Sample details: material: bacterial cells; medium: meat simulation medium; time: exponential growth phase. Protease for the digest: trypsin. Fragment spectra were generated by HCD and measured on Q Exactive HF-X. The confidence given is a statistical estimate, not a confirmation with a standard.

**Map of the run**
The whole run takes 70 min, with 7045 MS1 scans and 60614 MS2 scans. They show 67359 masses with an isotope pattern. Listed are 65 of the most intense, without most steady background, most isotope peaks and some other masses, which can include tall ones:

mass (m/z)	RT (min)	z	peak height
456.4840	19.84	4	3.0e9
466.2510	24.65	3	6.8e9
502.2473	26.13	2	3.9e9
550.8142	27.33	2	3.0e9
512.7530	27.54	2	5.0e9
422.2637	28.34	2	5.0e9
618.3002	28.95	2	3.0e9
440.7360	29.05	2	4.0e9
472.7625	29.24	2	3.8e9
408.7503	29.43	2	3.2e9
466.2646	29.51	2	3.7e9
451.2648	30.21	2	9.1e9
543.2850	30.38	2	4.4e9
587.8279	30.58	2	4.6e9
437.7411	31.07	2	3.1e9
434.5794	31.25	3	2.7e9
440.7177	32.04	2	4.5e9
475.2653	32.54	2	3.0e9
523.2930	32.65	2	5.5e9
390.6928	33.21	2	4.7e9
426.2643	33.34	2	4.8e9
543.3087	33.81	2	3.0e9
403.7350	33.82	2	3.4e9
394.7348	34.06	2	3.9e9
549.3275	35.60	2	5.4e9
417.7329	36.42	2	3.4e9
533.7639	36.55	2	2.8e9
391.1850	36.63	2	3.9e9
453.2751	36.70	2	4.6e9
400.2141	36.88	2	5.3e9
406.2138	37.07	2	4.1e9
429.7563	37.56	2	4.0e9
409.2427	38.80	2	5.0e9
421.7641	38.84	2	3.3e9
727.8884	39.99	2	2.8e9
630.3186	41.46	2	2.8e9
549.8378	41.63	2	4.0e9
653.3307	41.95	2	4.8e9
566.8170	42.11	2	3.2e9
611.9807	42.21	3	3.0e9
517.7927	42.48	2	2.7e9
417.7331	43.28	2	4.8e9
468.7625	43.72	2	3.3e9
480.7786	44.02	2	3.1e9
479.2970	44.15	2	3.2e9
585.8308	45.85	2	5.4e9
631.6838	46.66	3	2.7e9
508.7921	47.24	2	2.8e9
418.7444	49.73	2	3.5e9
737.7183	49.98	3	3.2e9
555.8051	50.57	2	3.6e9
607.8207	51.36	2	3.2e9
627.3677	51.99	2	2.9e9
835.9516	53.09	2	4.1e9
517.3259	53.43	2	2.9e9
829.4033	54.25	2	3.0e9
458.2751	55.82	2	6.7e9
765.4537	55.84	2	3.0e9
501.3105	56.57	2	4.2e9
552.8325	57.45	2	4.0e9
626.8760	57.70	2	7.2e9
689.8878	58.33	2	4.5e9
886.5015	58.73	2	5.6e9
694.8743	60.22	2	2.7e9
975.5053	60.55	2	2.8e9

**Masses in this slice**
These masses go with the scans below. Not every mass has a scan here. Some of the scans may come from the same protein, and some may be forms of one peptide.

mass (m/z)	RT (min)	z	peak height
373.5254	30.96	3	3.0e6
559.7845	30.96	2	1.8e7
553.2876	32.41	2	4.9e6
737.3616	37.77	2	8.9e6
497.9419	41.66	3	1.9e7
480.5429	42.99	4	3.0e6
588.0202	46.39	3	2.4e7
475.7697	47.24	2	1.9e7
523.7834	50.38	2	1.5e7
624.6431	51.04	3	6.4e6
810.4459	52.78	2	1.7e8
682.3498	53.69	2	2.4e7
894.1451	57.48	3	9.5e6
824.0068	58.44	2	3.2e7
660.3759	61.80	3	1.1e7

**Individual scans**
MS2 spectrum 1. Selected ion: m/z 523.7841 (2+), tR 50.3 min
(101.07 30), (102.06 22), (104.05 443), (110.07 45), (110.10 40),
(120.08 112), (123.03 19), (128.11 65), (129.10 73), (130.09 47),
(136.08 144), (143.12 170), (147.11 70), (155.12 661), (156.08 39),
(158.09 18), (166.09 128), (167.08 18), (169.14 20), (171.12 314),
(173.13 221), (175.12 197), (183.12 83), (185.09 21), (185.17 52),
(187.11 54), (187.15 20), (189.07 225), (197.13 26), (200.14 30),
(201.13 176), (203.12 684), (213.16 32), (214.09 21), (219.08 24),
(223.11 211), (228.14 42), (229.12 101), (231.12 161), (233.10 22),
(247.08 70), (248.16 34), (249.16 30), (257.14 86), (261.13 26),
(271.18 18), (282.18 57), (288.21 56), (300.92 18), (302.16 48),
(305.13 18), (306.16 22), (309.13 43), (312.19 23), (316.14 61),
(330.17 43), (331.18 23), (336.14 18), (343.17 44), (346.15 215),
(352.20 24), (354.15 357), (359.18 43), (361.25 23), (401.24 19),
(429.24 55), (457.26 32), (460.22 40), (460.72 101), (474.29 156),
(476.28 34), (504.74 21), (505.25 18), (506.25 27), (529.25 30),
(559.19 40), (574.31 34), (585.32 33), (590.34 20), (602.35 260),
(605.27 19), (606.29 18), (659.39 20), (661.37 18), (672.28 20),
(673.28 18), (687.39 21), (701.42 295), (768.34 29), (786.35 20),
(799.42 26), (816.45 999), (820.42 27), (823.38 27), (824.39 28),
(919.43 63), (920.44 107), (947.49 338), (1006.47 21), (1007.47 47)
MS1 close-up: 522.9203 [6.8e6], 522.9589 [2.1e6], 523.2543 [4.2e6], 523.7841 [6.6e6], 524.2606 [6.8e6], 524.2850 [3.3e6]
Rank 1: VMDVQWIR
How sure: confident, 99%
Source protein: carbamoyl-phosphate synthase (ammonia) (C122C_0327, A0ABM9V1D7)
Explained peaks: 101.07 -> immonium Q, 104.05 -> immonium M, 158.09 -> y1-NH3, 175.12 -> y1, 200.14 -> int. VQ-CO, 203.12 -> a2, 219.08 -> int. MD-CO, 228.14 -> int. VQ, 231.12 -> b2, 247.08 -> int. MD, 271.18 -> y2-NH3, 288.21 -> y2, 343.17 -> int. DVQ, 346.15 -> b3, 457.26 -> y3-NH3, 474.29 -> y3, 529.25 -> int. DVQW, 585.32 -> y4-NH3, 602.35 -> y4, 701.42 -> y5, 799.42 -> y6-NH3, 816.45 -> y6, 947.49 -> y7

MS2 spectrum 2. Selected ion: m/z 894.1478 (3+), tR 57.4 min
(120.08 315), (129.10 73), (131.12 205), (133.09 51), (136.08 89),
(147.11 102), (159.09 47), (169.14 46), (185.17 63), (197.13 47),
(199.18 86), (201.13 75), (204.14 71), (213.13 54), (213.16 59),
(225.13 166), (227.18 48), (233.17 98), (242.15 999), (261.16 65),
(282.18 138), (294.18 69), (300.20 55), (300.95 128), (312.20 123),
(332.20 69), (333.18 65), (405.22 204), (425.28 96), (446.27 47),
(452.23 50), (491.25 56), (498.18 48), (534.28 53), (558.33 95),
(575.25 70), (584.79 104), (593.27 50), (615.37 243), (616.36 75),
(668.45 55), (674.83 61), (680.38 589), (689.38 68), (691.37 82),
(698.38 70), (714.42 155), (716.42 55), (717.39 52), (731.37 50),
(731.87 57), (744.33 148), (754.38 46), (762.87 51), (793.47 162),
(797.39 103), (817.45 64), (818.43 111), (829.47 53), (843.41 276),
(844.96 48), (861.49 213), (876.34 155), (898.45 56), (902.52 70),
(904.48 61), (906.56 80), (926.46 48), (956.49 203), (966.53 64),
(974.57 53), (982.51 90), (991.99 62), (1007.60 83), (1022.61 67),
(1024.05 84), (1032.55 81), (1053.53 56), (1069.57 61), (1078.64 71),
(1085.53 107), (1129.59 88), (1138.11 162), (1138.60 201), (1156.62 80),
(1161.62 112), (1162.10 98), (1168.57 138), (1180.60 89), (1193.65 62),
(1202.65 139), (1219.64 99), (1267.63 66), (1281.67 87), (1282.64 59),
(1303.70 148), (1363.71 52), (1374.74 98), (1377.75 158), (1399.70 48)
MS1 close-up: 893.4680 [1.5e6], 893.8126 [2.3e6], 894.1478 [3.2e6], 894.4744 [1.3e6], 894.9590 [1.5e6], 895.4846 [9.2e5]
Rank 1: LQYPTIIMNNNPSDATLLPHLADK as its M+1 isotope
How sure: probable, 95%
Source protein: carbamoyl-phosphate synthase (ammonia) (C122C_0327, A0ABM9V1D7)
Explained peaks: 129.10 -> y1-H2O, 136.08 -> immonium Y, 147.11 -> y1, 225.13 -> b2-NH3, 242.15 -> b2, 294.18 -> int. PTI-H2O, 312.20 -> int. PTI, 333.18 -> y3, 405.22 -> b3, 425.28 -> int. PTII, 446.27 -> y4, 534.28 -> int. PHLAD, 680.38 -> y6, 689.38 -> y13++, 793.47 -> y7, 906.56 -> y8, 982.51 -> y18++, 1007.60 -> y9, 1078.64 -> y10, 1129.59 -> y21-NH3++, 1138.11 -> y21++, 1219.64 -> y22++, 1377.75 -> y13

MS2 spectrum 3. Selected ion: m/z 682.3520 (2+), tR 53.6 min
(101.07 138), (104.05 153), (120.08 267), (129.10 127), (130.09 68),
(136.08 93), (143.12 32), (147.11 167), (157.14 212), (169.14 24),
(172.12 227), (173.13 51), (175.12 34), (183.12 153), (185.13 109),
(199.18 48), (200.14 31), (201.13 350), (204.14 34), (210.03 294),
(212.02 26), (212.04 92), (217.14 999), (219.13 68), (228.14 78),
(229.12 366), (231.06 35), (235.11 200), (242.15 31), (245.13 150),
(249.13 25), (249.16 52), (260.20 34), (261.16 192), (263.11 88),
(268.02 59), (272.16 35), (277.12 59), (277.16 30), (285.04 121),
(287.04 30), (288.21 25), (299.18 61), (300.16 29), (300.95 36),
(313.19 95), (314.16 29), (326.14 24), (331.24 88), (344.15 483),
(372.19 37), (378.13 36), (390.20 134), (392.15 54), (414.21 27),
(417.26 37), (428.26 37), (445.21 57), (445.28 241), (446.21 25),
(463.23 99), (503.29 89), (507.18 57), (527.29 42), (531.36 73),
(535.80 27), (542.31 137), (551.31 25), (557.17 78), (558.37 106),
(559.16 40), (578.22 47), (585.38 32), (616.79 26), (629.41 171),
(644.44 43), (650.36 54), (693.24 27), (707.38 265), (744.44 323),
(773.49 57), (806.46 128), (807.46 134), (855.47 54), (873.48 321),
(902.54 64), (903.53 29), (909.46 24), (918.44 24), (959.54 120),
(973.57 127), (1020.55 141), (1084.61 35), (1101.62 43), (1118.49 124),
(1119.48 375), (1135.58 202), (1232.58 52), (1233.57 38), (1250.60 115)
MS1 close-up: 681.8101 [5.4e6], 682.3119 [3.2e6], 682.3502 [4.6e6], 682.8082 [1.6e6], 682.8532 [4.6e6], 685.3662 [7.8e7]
Rank 1: LDDFEDAINLAK
How sure: confident, 99%
Source protein: carbamoyl-phosphate synthase (ammonia) (C122C_0327, A0ABM9V1D7)
Explained peaks: 120.08 -> immonium F, 129.10 -> y1-H2O, 130.09 -> y1-NH3, 147.11 -> y1, 200.14 -> y2-H2O, 201.13 -> a2, 229.12 -> b2, 299.18 -> int. AIN, 300.16 -> int. DAI, 326.14 -> b3-H2O, 331.24 -> y3, 344.15 -> b3, 378.13 -> int. DDF, 392.15 -> int. DFE, 428.26 -> y4-NH3, 445.28 -> y4, 507.18 -> int. DDFE, 558.37 -> y5, 629.41 -> y6, 744.44 -> y7, 855.47 -> y8-H2O, 873.48 -> y8, 1020.55 -> y9, 1135.58 -> y10, 1250.60 -> y11

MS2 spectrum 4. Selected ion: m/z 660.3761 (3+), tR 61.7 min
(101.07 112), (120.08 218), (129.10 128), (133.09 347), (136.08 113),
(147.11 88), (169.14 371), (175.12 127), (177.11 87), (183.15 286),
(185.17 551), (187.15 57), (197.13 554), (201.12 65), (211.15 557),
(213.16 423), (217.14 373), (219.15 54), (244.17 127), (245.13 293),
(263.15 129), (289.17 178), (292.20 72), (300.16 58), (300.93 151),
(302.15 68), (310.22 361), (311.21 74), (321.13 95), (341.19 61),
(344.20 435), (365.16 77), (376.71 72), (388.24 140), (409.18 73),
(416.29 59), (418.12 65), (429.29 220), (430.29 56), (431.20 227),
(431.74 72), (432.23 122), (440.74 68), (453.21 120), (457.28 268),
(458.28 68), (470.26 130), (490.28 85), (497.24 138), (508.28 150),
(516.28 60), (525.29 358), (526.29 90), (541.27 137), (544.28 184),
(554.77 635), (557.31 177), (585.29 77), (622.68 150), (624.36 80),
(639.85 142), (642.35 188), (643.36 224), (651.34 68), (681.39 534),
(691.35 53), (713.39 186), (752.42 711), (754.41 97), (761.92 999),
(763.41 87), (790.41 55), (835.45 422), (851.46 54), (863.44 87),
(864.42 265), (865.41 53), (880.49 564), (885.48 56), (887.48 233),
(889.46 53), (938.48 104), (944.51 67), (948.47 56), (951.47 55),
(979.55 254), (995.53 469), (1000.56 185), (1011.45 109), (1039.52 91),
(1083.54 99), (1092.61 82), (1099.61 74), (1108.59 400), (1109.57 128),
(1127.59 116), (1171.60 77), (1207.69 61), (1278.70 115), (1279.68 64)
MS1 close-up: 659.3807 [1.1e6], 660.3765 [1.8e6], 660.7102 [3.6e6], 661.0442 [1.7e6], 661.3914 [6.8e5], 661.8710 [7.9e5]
Rank 1: LPVFPFGELVQAGVHVNR
How sure: confident, 99%
Source protein: carbamoyl-phosphate synthase (ammonia) (C122C_0327, A0ABM9V1D7)
Explained peaks: 101.07 -> immonium Q, 120.08 -> immonium F, 169.14 -> int. PV-CO, 175.12 -> y1, 183.15 -> a2, 185.17 -> int. LV-CO, 197.13 -> int. PV, 211.15 -> b2, 213.16 -> int. LV, 217.14 -> int. FP-CO, 245.13 -> int. FP, 263.15 -> y4++, 289.17 -> y2, 292.20 -> b3-H2O, 300.16 -> int. GEL, 302.15 -> int. PFG, 310.22 -> b3, 341.19 -> y6++, 344.20 -> int. PVF, 376.71 -> y7++, 388.24 -> y3, 429.29 -> a4, 431.20 -> int. PFGE, 432.23 -> y8-NH3++, 440.74 -> y8++, 457.28 -> b4, 470.26 -> int. ELVQ, 490.28 -> y9++, 525.29 -> y4, 544.28 -> int. PFGEL, 557.31 -> y15+++, 624.36 -> y5, 639.85 -> y12++, 681.39 -> y6, 713.39 -> y13++, 752.42 -> y7, 761.92 -> y14++, 835.45 -> y15++, 863.44 -> y8-NH3, 880.49 -> y8, 887.48 -> b8, 979.55 -> y9, 1000.56 -> b9, 1092.61 -> y10, 1099.61 -> b10, 1278.70 -> y12

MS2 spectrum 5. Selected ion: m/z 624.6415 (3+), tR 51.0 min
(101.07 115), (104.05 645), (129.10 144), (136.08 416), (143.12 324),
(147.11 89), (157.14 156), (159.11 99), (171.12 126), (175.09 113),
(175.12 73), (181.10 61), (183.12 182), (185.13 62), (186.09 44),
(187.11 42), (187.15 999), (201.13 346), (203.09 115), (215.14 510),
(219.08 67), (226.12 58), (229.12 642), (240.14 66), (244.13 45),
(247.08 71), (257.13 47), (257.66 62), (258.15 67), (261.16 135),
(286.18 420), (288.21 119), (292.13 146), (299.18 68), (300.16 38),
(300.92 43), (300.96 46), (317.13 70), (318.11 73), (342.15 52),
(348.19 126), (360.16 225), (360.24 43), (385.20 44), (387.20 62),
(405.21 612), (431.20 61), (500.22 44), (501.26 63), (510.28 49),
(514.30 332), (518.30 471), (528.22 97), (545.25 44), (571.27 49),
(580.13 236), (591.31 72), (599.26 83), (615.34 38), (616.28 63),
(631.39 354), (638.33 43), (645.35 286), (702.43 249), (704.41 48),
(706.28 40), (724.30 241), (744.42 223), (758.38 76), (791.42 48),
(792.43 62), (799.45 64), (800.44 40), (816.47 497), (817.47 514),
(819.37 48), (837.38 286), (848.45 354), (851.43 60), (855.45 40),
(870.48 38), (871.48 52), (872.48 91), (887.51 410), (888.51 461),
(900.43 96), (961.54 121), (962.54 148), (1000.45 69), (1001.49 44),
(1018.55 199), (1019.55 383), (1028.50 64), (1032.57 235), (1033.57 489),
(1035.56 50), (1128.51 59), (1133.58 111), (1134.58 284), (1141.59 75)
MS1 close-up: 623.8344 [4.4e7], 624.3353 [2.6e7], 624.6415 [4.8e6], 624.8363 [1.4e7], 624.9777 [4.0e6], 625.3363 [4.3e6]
Rank 1: EAEHDAAIYQVMPELR
How sure: probable, 90%
Source protein: carbamoyl-phosphate synthase (ammonia) (C122C_0327, A0ABM9V1D7)
Explained peaks: 101.07 -> immonium Q, 104.05 -> immonium M, 136.08 -> immonium Y, 175.12 -> y1, 257.66 -> y4++, 288.21 -> y2, 514.30 -> y4, 645.35 -> y5, 706.28 -> b7-H2O, 724.30 -> b7, 744.42 -> y6, 819.37 -> b8-H2O, 837.38 -> b8, 855.45 -> y7-NH3, 872.48 -> y7, 1000.45 -> b9, 1128.51 -> b10
Probable co-eluting peptide: LDMANALLGSNK/2 at m/z 623.84, with 147.11 -> y1, 229.12 -> b2, 261.16 -> y2, 348.19 -> y3, 360.16 -> b3, 405.21 -> y4, 431.20 -> b4, 518.30 -> y5, 545.25 -> b5, 616.28 -> b6, 631.39 -> y6, 702.43 -> y7, 816.47 -> y8, 887.51 -> y9, 1018.55 -> y10, 1133.58 -> y11

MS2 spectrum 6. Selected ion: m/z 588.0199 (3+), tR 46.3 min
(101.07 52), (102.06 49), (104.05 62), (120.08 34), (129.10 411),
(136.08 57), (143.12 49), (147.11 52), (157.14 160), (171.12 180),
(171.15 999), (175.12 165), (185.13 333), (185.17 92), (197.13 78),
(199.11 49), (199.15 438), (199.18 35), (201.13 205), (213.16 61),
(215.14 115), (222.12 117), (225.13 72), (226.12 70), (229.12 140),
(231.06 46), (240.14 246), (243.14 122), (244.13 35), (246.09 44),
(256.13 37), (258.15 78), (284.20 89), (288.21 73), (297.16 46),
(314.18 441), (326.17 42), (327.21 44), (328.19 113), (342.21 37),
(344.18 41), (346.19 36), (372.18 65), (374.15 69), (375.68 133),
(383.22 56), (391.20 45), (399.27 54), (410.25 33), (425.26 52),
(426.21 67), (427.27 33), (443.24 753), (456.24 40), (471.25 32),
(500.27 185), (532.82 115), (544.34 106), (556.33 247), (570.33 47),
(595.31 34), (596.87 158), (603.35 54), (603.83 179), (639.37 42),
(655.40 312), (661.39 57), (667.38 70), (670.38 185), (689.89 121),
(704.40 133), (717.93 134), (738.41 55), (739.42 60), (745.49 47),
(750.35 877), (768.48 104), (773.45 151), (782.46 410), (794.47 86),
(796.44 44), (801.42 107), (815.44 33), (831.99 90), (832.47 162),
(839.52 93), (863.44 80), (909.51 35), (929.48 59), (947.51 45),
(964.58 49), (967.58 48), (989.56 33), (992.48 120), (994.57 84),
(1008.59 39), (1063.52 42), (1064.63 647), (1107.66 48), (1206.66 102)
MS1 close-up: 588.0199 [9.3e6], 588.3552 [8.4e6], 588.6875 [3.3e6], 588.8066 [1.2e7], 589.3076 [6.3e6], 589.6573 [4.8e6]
Rank 1: VVELEKPQAIVIPGNR
How sure: confident, 99%
Source protein: carbamoyl-phosphate synthase (ammonia) (C122C_0327, A0ABM9V1D7)
Explained peaks: 101.07 -> immonium Q, 102.06 -> immonium E, 157.14 -> int. AI-CO, 171.15 -> a2, 175.12 -> y1, 185.13 -> int. AI, 185.17 -> int. IV-CO, 199.15 -> b2, 201.13 -> int. VE-CO, 213.16 -> int. IV, 215.14 -> int. EL-CO, 222.12 -> y4++, 225.13 -> int. EL-H2O, 226.12 -> int. PQ, 229.12 -> int. VE, 240.14 -> int. EK-H2O, 243.14 -> int. EL, 258.15 -> int. EK, 284.20 -> int. AIV, 297.16 -> int. PQA, 328.19 -> b3, 342.21 -> int. VEL, 346.19 -> y3, 372.18 -> int. ELE, 410.25 -> int. PQAI, 425.26 -> int. KPQA, 426.21 -> y4-NH3, 443.24 -> y4, 471.25 -> int. VELE, 532.82 -> y10++, 556.33 -> y5, 596.87 -> y11++, 655.40 -> y6, 661.39 -> y12++, 717.93 -> y13++, 768.48 -> y7, 773.45 -> y14-H2O++, 782.46 -> y14++, 794.47 -> b15++, 831.99 -> y15++, 839.52 -> y8, 967.58 -> y9, 994.57 -> b9, 1064.63 -> y10, 1107.66 -> b10

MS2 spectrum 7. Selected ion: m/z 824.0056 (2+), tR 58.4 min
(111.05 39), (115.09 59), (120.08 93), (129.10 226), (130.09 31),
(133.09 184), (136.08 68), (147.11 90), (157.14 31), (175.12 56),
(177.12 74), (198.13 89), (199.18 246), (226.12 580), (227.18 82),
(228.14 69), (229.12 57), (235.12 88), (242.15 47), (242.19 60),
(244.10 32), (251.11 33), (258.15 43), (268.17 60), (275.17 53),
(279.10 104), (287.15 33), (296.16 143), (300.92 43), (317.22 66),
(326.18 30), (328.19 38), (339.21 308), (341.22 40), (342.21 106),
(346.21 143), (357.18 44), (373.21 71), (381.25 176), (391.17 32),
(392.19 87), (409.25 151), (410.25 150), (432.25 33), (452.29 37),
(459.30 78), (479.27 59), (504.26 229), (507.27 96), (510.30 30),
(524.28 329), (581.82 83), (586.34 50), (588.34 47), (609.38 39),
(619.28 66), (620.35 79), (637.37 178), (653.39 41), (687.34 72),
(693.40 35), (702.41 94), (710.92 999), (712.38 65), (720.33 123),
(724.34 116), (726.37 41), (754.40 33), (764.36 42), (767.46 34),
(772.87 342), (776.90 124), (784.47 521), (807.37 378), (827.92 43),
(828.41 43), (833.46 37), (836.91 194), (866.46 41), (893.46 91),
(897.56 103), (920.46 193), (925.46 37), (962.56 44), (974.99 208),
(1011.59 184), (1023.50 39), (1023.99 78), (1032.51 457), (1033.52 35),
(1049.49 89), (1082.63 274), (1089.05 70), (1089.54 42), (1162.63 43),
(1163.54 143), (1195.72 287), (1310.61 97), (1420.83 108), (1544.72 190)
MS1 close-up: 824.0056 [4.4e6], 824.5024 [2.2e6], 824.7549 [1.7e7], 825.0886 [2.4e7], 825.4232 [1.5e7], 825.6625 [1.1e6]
Rank 1: IIPQLANLPVEIAQK
How sure: confident, 99%
Source protein: carbamoyl-phosphate synthase (ammonia) (C122C_0327, A0ABM9V1D7)
Explained peaks: 129.10 -> y1-H2O, 130.09 -> y1-NH3, 147.11 -> y1, 199.18 -> a2, 227.18 -> b2, 258.15 -> y2-NH3, 275.17 -> y2, 326.18 -> int. PVE, 339.21 -> int. IPQ, 342.21 -> int. VEI, 346.21 -> y3, 410.25 -> int. PQLA, 452.29 -> b4, 459.30 -> y4, 510.30 -> int. PVEIA, 588.34 -> y5, 637.37 -> int. PQLANL, 653.39 -> y12-H2O++, 702.41 -> y13-NH3++, 710.92 -> y13++, 767.46 -> y14++, 784.47 -> y7, 897.56 -> y8, 1011.59 -> y9, 1082.63 -> y10, 1195.72 -> y11, 1420.83 -> y13

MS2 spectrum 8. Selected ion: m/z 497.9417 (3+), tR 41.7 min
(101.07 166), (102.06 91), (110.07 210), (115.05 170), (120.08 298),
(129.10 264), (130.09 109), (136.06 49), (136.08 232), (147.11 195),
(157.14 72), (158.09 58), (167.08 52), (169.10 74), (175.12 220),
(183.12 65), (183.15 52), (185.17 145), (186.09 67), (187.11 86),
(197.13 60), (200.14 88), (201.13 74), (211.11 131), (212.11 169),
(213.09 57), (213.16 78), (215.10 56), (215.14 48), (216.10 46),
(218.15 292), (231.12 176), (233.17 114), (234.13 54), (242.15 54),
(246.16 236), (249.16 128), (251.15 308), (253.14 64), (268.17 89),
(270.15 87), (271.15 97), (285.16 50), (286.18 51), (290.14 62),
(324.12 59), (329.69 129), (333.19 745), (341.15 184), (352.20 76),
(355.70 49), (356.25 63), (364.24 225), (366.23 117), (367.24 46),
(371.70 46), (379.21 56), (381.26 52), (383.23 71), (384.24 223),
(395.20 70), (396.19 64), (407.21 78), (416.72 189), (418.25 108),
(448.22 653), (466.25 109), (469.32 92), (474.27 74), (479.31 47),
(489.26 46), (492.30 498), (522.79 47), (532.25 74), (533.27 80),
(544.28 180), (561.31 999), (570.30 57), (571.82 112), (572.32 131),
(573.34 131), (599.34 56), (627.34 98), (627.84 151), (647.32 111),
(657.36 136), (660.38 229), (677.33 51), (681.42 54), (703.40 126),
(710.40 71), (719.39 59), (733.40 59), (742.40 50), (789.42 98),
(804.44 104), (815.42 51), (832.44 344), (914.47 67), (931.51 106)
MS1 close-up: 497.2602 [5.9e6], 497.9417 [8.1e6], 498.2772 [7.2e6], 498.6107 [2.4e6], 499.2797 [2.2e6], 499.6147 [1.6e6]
Rank 1: LHLQPNEVIDGTR
How sure: confident, 99%
Source protein: carbamoyl-phosphate synthase (ammonia) (C122C_0327, A0ABM9V1D7)
Explained peaks: 101.07 -> immonium Q, 102.06 -> immonium E, 110.07 -> immonium H, 158.09 -> y1-NH3, 175.12 -> y1, 185.17 -> int. VI-CO, 212.11 -> int. PN, 213.16 -> int. VI, 216.10 -> y4-NH3++, 242.15 -> int. LQ, 251.15 -> b2, 333.19 -> y3, 341.15 -> int. PNE, 352.20 -> b6++, 364.24 -> b3, 379.21 -> int. HLQ, 416.72 -> b7++, 448.22 -> y4, 492.30 -> b4, 544.28 -> y5-NH3, 561.31 -> y5, 572.32 -> b5-NH3, 660.38 -> y6, 703.40 -> b6, 789.42 -> y7, 804.44 -> a7, 815.42 -> b7-NH3, 832.44 -> b7, 931.51 -> b8

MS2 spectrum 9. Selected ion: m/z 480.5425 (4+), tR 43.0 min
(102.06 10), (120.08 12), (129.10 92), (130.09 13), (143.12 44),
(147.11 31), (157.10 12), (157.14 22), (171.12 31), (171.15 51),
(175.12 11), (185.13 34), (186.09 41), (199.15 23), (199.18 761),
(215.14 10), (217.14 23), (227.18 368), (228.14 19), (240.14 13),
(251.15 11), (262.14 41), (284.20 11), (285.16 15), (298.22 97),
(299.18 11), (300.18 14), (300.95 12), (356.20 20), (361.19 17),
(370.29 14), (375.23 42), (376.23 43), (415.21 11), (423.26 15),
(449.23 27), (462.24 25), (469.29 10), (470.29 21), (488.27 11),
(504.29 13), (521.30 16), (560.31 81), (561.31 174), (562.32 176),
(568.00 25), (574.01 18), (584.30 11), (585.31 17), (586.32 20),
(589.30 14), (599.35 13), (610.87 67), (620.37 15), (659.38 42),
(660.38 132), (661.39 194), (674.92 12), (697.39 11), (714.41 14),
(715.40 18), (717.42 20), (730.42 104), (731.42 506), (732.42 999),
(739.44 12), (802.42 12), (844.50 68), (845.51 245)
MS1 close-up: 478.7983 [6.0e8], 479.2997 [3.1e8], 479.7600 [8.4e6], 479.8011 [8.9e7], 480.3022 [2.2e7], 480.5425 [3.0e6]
Rank 1: VVELEKPQAIVIPGNRR as its M+1 isotope
How sure: likely, 65%
Source protein: carbamoyl-phosphate synthase (ammonia) (C122C_0327, A0ABM9V1D7), if the peptide is right
Explained peaks: 102.06 -> immonium E, 171.15 -> a2, 175.12 -> y1, 199.15 -> b2, 300.18 -> y5++, 375.23 -> y10+++, 423.26 -> b4-H2O, 574.01 -> y15+++, 599.35 -> y5, 610.87 -> y11++, 674.92 -> y12++, 739.44 -> y13++

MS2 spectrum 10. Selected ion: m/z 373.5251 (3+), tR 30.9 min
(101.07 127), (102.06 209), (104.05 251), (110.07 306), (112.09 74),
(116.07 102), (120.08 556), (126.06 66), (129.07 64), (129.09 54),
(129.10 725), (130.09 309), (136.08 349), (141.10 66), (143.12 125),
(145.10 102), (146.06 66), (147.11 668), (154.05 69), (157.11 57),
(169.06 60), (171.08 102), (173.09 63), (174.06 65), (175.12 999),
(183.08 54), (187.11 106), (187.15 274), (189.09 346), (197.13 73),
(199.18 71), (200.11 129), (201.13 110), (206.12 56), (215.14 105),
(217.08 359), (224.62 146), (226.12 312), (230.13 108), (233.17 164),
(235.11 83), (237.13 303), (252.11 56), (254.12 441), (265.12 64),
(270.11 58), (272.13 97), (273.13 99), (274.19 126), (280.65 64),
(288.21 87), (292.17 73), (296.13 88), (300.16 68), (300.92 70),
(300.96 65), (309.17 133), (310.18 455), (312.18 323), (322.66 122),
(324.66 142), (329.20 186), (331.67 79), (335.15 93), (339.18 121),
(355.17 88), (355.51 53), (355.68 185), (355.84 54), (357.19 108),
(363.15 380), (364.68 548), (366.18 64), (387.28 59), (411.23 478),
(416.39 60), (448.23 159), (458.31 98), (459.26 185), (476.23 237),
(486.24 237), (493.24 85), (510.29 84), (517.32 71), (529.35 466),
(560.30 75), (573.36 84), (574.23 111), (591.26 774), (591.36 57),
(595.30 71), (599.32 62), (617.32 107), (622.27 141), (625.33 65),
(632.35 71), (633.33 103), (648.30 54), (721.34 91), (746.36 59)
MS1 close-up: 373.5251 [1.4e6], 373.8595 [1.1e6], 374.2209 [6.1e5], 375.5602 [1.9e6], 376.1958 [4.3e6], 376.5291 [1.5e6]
Rank 1: ENHIDVTYK
How sure: confident, 99%
Source protein: carbamoyl-phosphate synthase (ammonia) (C122C_0327, A0ABM9V1D7)
Explained peaks: 102.06 -> a1, 110.07 -> immonium H, 129.10 -> y1-H2O, 130.09 -> y1-NH3, 136.08 -> immonium Y, 147.11 -> y1, 206.12 -> y3++, 292.17 -> y2-H2O, 296.13 -> b5-H2O++, 310.18 -> y2, 363.15 -> b3-H2O, 366.18 -> int. HID, 411.23 -> y3, 476.23 -> b4-H2O, 510.29 -> y4, 591.26 -> b5-H2O, 625.33 -> y5

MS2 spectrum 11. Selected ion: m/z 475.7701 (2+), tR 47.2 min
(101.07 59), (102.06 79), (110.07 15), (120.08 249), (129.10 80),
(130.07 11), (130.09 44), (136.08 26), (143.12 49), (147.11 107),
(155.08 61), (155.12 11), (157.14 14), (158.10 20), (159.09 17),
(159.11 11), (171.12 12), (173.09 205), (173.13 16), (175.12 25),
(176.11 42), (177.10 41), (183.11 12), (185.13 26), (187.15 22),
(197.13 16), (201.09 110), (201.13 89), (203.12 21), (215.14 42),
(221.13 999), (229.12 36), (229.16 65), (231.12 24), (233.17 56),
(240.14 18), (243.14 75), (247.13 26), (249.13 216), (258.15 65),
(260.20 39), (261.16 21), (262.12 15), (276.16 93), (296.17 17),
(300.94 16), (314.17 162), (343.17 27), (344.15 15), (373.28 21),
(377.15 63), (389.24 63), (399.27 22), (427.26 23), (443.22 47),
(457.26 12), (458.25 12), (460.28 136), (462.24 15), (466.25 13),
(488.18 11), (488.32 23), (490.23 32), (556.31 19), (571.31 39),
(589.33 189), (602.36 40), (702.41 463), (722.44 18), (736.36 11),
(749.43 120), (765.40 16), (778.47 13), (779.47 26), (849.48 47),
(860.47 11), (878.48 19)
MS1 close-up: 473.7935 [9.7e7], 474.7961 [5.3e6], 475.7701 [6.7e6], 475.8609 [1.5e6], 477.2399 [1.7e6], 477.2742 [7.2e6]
Rank 1: TFIEALEK
How sure: confident, 99%
Source protein: carbamoyl-phosphate synthase (ammonia) (C122C_0327, A0ABM9V1D7)
Explained peaks: 102.06 -> immonium E, 120.08 -> immonium F, 129.10 -> y1-H2O, 130.09 -> y1-NH3, 147.11 -> y1, 157.14 -> int. AL-CO, 173.09 -> int. EA-CO, 185.13 -> int. AL, 201.09 -> int. EA, 215.14 -> int. IE-CO, 221.13 -> a2, 231.12 -> b2-H2O, 233.17 -> int. FI-CO, 243.14 -> int. IE, 249.13 -> b2, 258.15 -> y2-H2O, 261.16 -> int. FI, 276.16 -> y2, 296.17 -> int. IEA-H2O, 314.17 -> int. IEA, 389.24 -> y3, 427.26 -> int. IEAL, 443.22 -> int. EALE, 460.28 -> y4, 571.31 -> y5-H2O, 589.33 -> y5, 702.41 -> y6, 849.48 -> y7

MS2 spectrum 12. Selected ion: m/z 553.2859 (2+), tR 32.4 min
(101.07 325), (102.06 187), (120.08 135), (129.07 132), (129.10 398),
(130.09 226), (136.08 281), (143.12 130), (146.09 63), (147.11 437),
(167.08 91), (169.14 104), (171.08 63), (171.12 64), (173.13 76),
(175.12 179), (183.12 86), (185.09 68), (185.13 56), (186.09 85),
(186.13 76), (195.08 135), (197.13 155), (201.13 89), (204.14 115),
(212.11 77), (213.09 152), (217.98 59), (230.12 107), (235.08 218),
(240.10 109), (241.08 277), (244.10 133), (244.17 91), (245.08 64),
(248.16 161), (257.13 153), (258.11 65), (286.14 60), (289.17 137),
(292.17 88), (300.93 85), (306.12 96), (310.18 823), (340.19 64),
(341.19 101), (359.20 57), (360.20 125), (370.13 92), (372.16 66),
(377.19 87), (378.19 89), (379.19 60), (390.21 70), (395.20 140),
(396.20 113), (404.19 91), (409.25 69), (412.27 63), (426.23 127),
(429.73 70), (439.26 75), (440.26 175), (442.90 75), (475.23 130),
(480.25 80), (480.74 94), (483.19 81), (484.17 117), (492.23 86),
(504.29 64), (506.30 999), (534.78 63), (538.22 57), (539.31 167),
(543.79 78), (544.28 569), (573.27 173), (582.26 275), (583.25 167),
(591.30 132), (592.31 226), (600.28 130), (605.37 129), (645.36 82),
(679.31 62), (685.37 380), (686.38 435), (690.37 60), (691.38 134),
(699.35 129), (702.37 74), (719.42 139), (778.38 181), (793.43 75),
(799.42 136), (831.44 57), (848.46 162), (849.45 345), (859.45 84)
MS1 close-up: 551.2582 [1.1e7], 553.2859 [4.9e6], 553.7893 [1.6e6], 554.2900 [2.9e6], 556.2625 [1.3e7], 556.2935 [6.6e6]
Rank 1: QEENVPVYK
How sure: confident, 99%
Source protein: PTS system, beta-glucoside-specific IIB component / PTS system, beta-glucoside-specific IIC component / PTS system, beta-glucoside-specific IIA component (C122C_0007, A0ABP2B7B4)
Explained peaks: 101.07 -> a1, 102.06 -> immonium E, 129.10 -> y1-H2O, 130.09 -> y1-NH3, 136.08 -> immonium Y, 147.11 -> y1, 230.12 -> a2, 240.10 -> b2-H2O, 241.08 -> b2-NH3, 258.11 -> b2, 292.17 -> y2-H2O, 310.18 -> y2, 360.20 -> int. PVY, 370.13 -> b3-NH3, 409.25 -> y3, 480.25 -> y8-H2O++, 480.74 -> y8-NH3++, 483.19 -> b4-H2O, 484.17 -> b4-NH3, 506.30 -> y4, 544.28 -> prec-H2O++, 582.26 -> b5-H2O, 583.25 -> b5-NH3, 605.37 -> y5, 679.31 -> b6-H2O, 719.42 -> y6, 778.38 -> b7-H2O, 831.44 -> y7-NH3, 848.46 -> y7
Probable co-eluting peptide: AGQYFINHR/2 at m/z 553.29, with 129.07 -> b2, 175.12 -> y1, 257.13 -> b3, 426.23 -> y3, 539.31 -> y4, 686.38 -> y5, 849.45 -> y6

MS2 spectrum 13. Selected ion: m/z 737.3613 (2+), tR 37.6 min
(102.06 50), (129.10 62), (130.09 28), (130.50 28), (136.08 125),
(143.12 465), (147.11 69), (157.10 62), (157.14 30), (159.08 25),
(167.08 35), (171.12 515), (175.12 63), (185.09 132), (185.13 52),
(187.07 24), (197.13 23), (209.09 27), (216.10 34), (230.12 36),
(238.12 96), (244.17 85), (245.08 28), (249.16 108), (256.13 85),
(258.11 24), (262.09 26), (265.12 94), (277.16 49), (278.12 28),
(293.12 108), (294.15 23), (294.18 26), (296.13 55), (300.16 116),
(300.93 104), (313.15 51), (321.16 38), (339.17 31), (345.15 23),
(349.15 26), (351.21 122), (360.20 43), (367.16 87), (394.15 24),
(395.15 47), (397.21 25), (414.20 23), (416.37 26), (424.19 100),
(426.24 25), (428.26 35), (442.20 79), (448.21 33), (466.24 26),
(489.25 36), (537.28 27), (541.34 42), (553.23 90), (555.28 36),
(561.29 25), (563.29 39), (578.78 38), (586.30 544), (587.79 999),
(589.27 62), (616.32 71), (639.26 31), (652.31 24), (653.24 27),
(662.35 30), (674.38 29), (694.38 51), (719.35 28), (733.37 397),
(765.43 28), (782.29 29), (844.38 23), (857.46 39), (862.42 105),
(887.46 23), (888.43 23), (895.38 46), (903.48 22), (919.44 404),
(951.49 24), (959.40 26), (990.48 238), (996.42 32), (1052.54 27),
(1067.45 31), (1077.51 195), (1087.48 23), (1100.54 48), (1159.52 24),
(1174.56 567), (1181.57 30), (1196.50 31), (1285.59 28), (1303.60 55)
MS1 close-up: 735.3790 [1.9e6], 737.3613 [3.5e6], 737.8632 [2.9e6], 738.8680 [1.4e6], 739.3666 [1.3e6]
Rank 1: AVEPSAGEFPENAR
How sure: confident, 99%
Source protein: carbamoyl-phosphate synthase (ammonia) (C122C_0327, A0ABM9V1D7)
Explained peaks: 102.06 -> immonium E, 143.12 -> a2, 157.10 -> int. PS-CO, 159.08 -> int. SA, 167.08 -> int. PS-H2O, 171.12 -> b2, 175.12 -> y1, 185.09 -> int. PS, 187.07 -> int. GE, 216.10 -> int. SAG, 238.12 -> int. PSA-H2O, 256.13 -> int. PSA, 258.11 -> int. AGE, 300.16 -> b3, 313.15 -> int. PSAG, 345.15 -> int. SAGE, 360.20 -> y3, 397.21 -> b4, 442.20 -> int. PSAGE, 466.24 -> b5-H2O, 489.25 -> y4, 537.28 -> b6-H2O, 555.28 -> b6, 578.78 -> y11-H2O++, 586.30 -> y5, 587.79 -> y11++, 589.27 -> int. PSAGEF, 652.31 -> y12++, 733.37 -> y6, 862.42 -> y7, 919.44 -> y8, 990.48 -> y9, 1077.51 -> y10, 1174.56 -> y11, 1285.59 -> y12-H2O, 1303.60 -> y12

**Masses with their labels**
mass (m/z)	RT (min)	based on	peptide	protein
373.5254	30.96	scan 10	ENHIDVTYK	carbamoyl-phosphate synthase (ammonia) (A0ABM9V1D7)
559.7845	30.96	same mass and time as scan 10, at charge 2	ENHIDVTYK	carbamoyl-phosphate synthase (ammonia) (A0ABM9V1D7)
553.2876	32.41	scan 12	QEENVPVYK	PTS system, beta-glucoside-specific IIB component / PTS system, beta-glucoside-specific IIC component / PTS system, beta-glucoside-specific IIA component (A0ABP2B7B4)
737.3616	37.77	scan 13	AVEPSAGEFPENAR	carbamoyl-phosphate synthase (ammonia) (A0ABM9V1D7)
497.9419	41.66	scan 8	LHLQPNEVIDGTR	carbamoyl-phosphate synthase (ammonia) (A0ABM9V1D7)
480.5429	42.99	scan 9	VVELEKPQAIVIPGNRR as its M+1 isotope (uncertain)	carbamoyl-phosphate synthase (ammonia) (A0ABM9V1D7), if the peptide is right
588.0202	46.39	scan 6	VVELEKPQAIVIPGNR	carbamoyl-phosphate synthase (ammonia) (A0ABM9V1D7)
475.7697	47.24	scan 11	TFIEALEK	carbamoyl-phosphate synthase (ammonia) (A0ABM9V1D7)
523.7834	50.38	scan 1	VMDVQWIR	carbamoyl-phosphate synthase (ammonia) (A0ABM9V1D7)
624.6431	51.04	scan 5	EAEHDAAIYQVMPELR	carbamoyl-phosphate synthase (ammonia) (A0ABM9V1D7)
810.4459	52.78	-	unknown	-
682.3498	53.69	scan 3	LDDFEDAINLAK	carbamoyl-phosphate synthase (ammonia) (A0ABM9V1D7)
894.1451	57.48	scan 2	LQYPTIIMNNNPSDATLLPHLADK as its M+1 isotope	carbamoyl-phosphate synthase (ammonia) (A0ABM9V1D7)
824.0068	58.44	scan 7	IIPQLANLPVEIAQK	carbamoyl-phosphate synthase (ammonia) (A0ABM9V1D7)
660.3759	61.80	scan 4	LPVFPFGELVQAGVHVNR	carbamoyl-phosphate synthase (ammonia) (A0ABM9V1D7)

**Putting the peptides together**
- Scans 1, 2, 3, 4, 5, 6, 7, 8, 10, 11 and 13: 11 peptides of carbamoyl-phosphate synthase (ammonia) (C122C_0327, A0ABM9V1D7). These scans cover residues 26-41, 188-199, 361-378, 396-403, 520-542, 592-615, 629-644, 704-718, 766-773 and 814-826 of its 837 residues. Scan 9 may belong here too.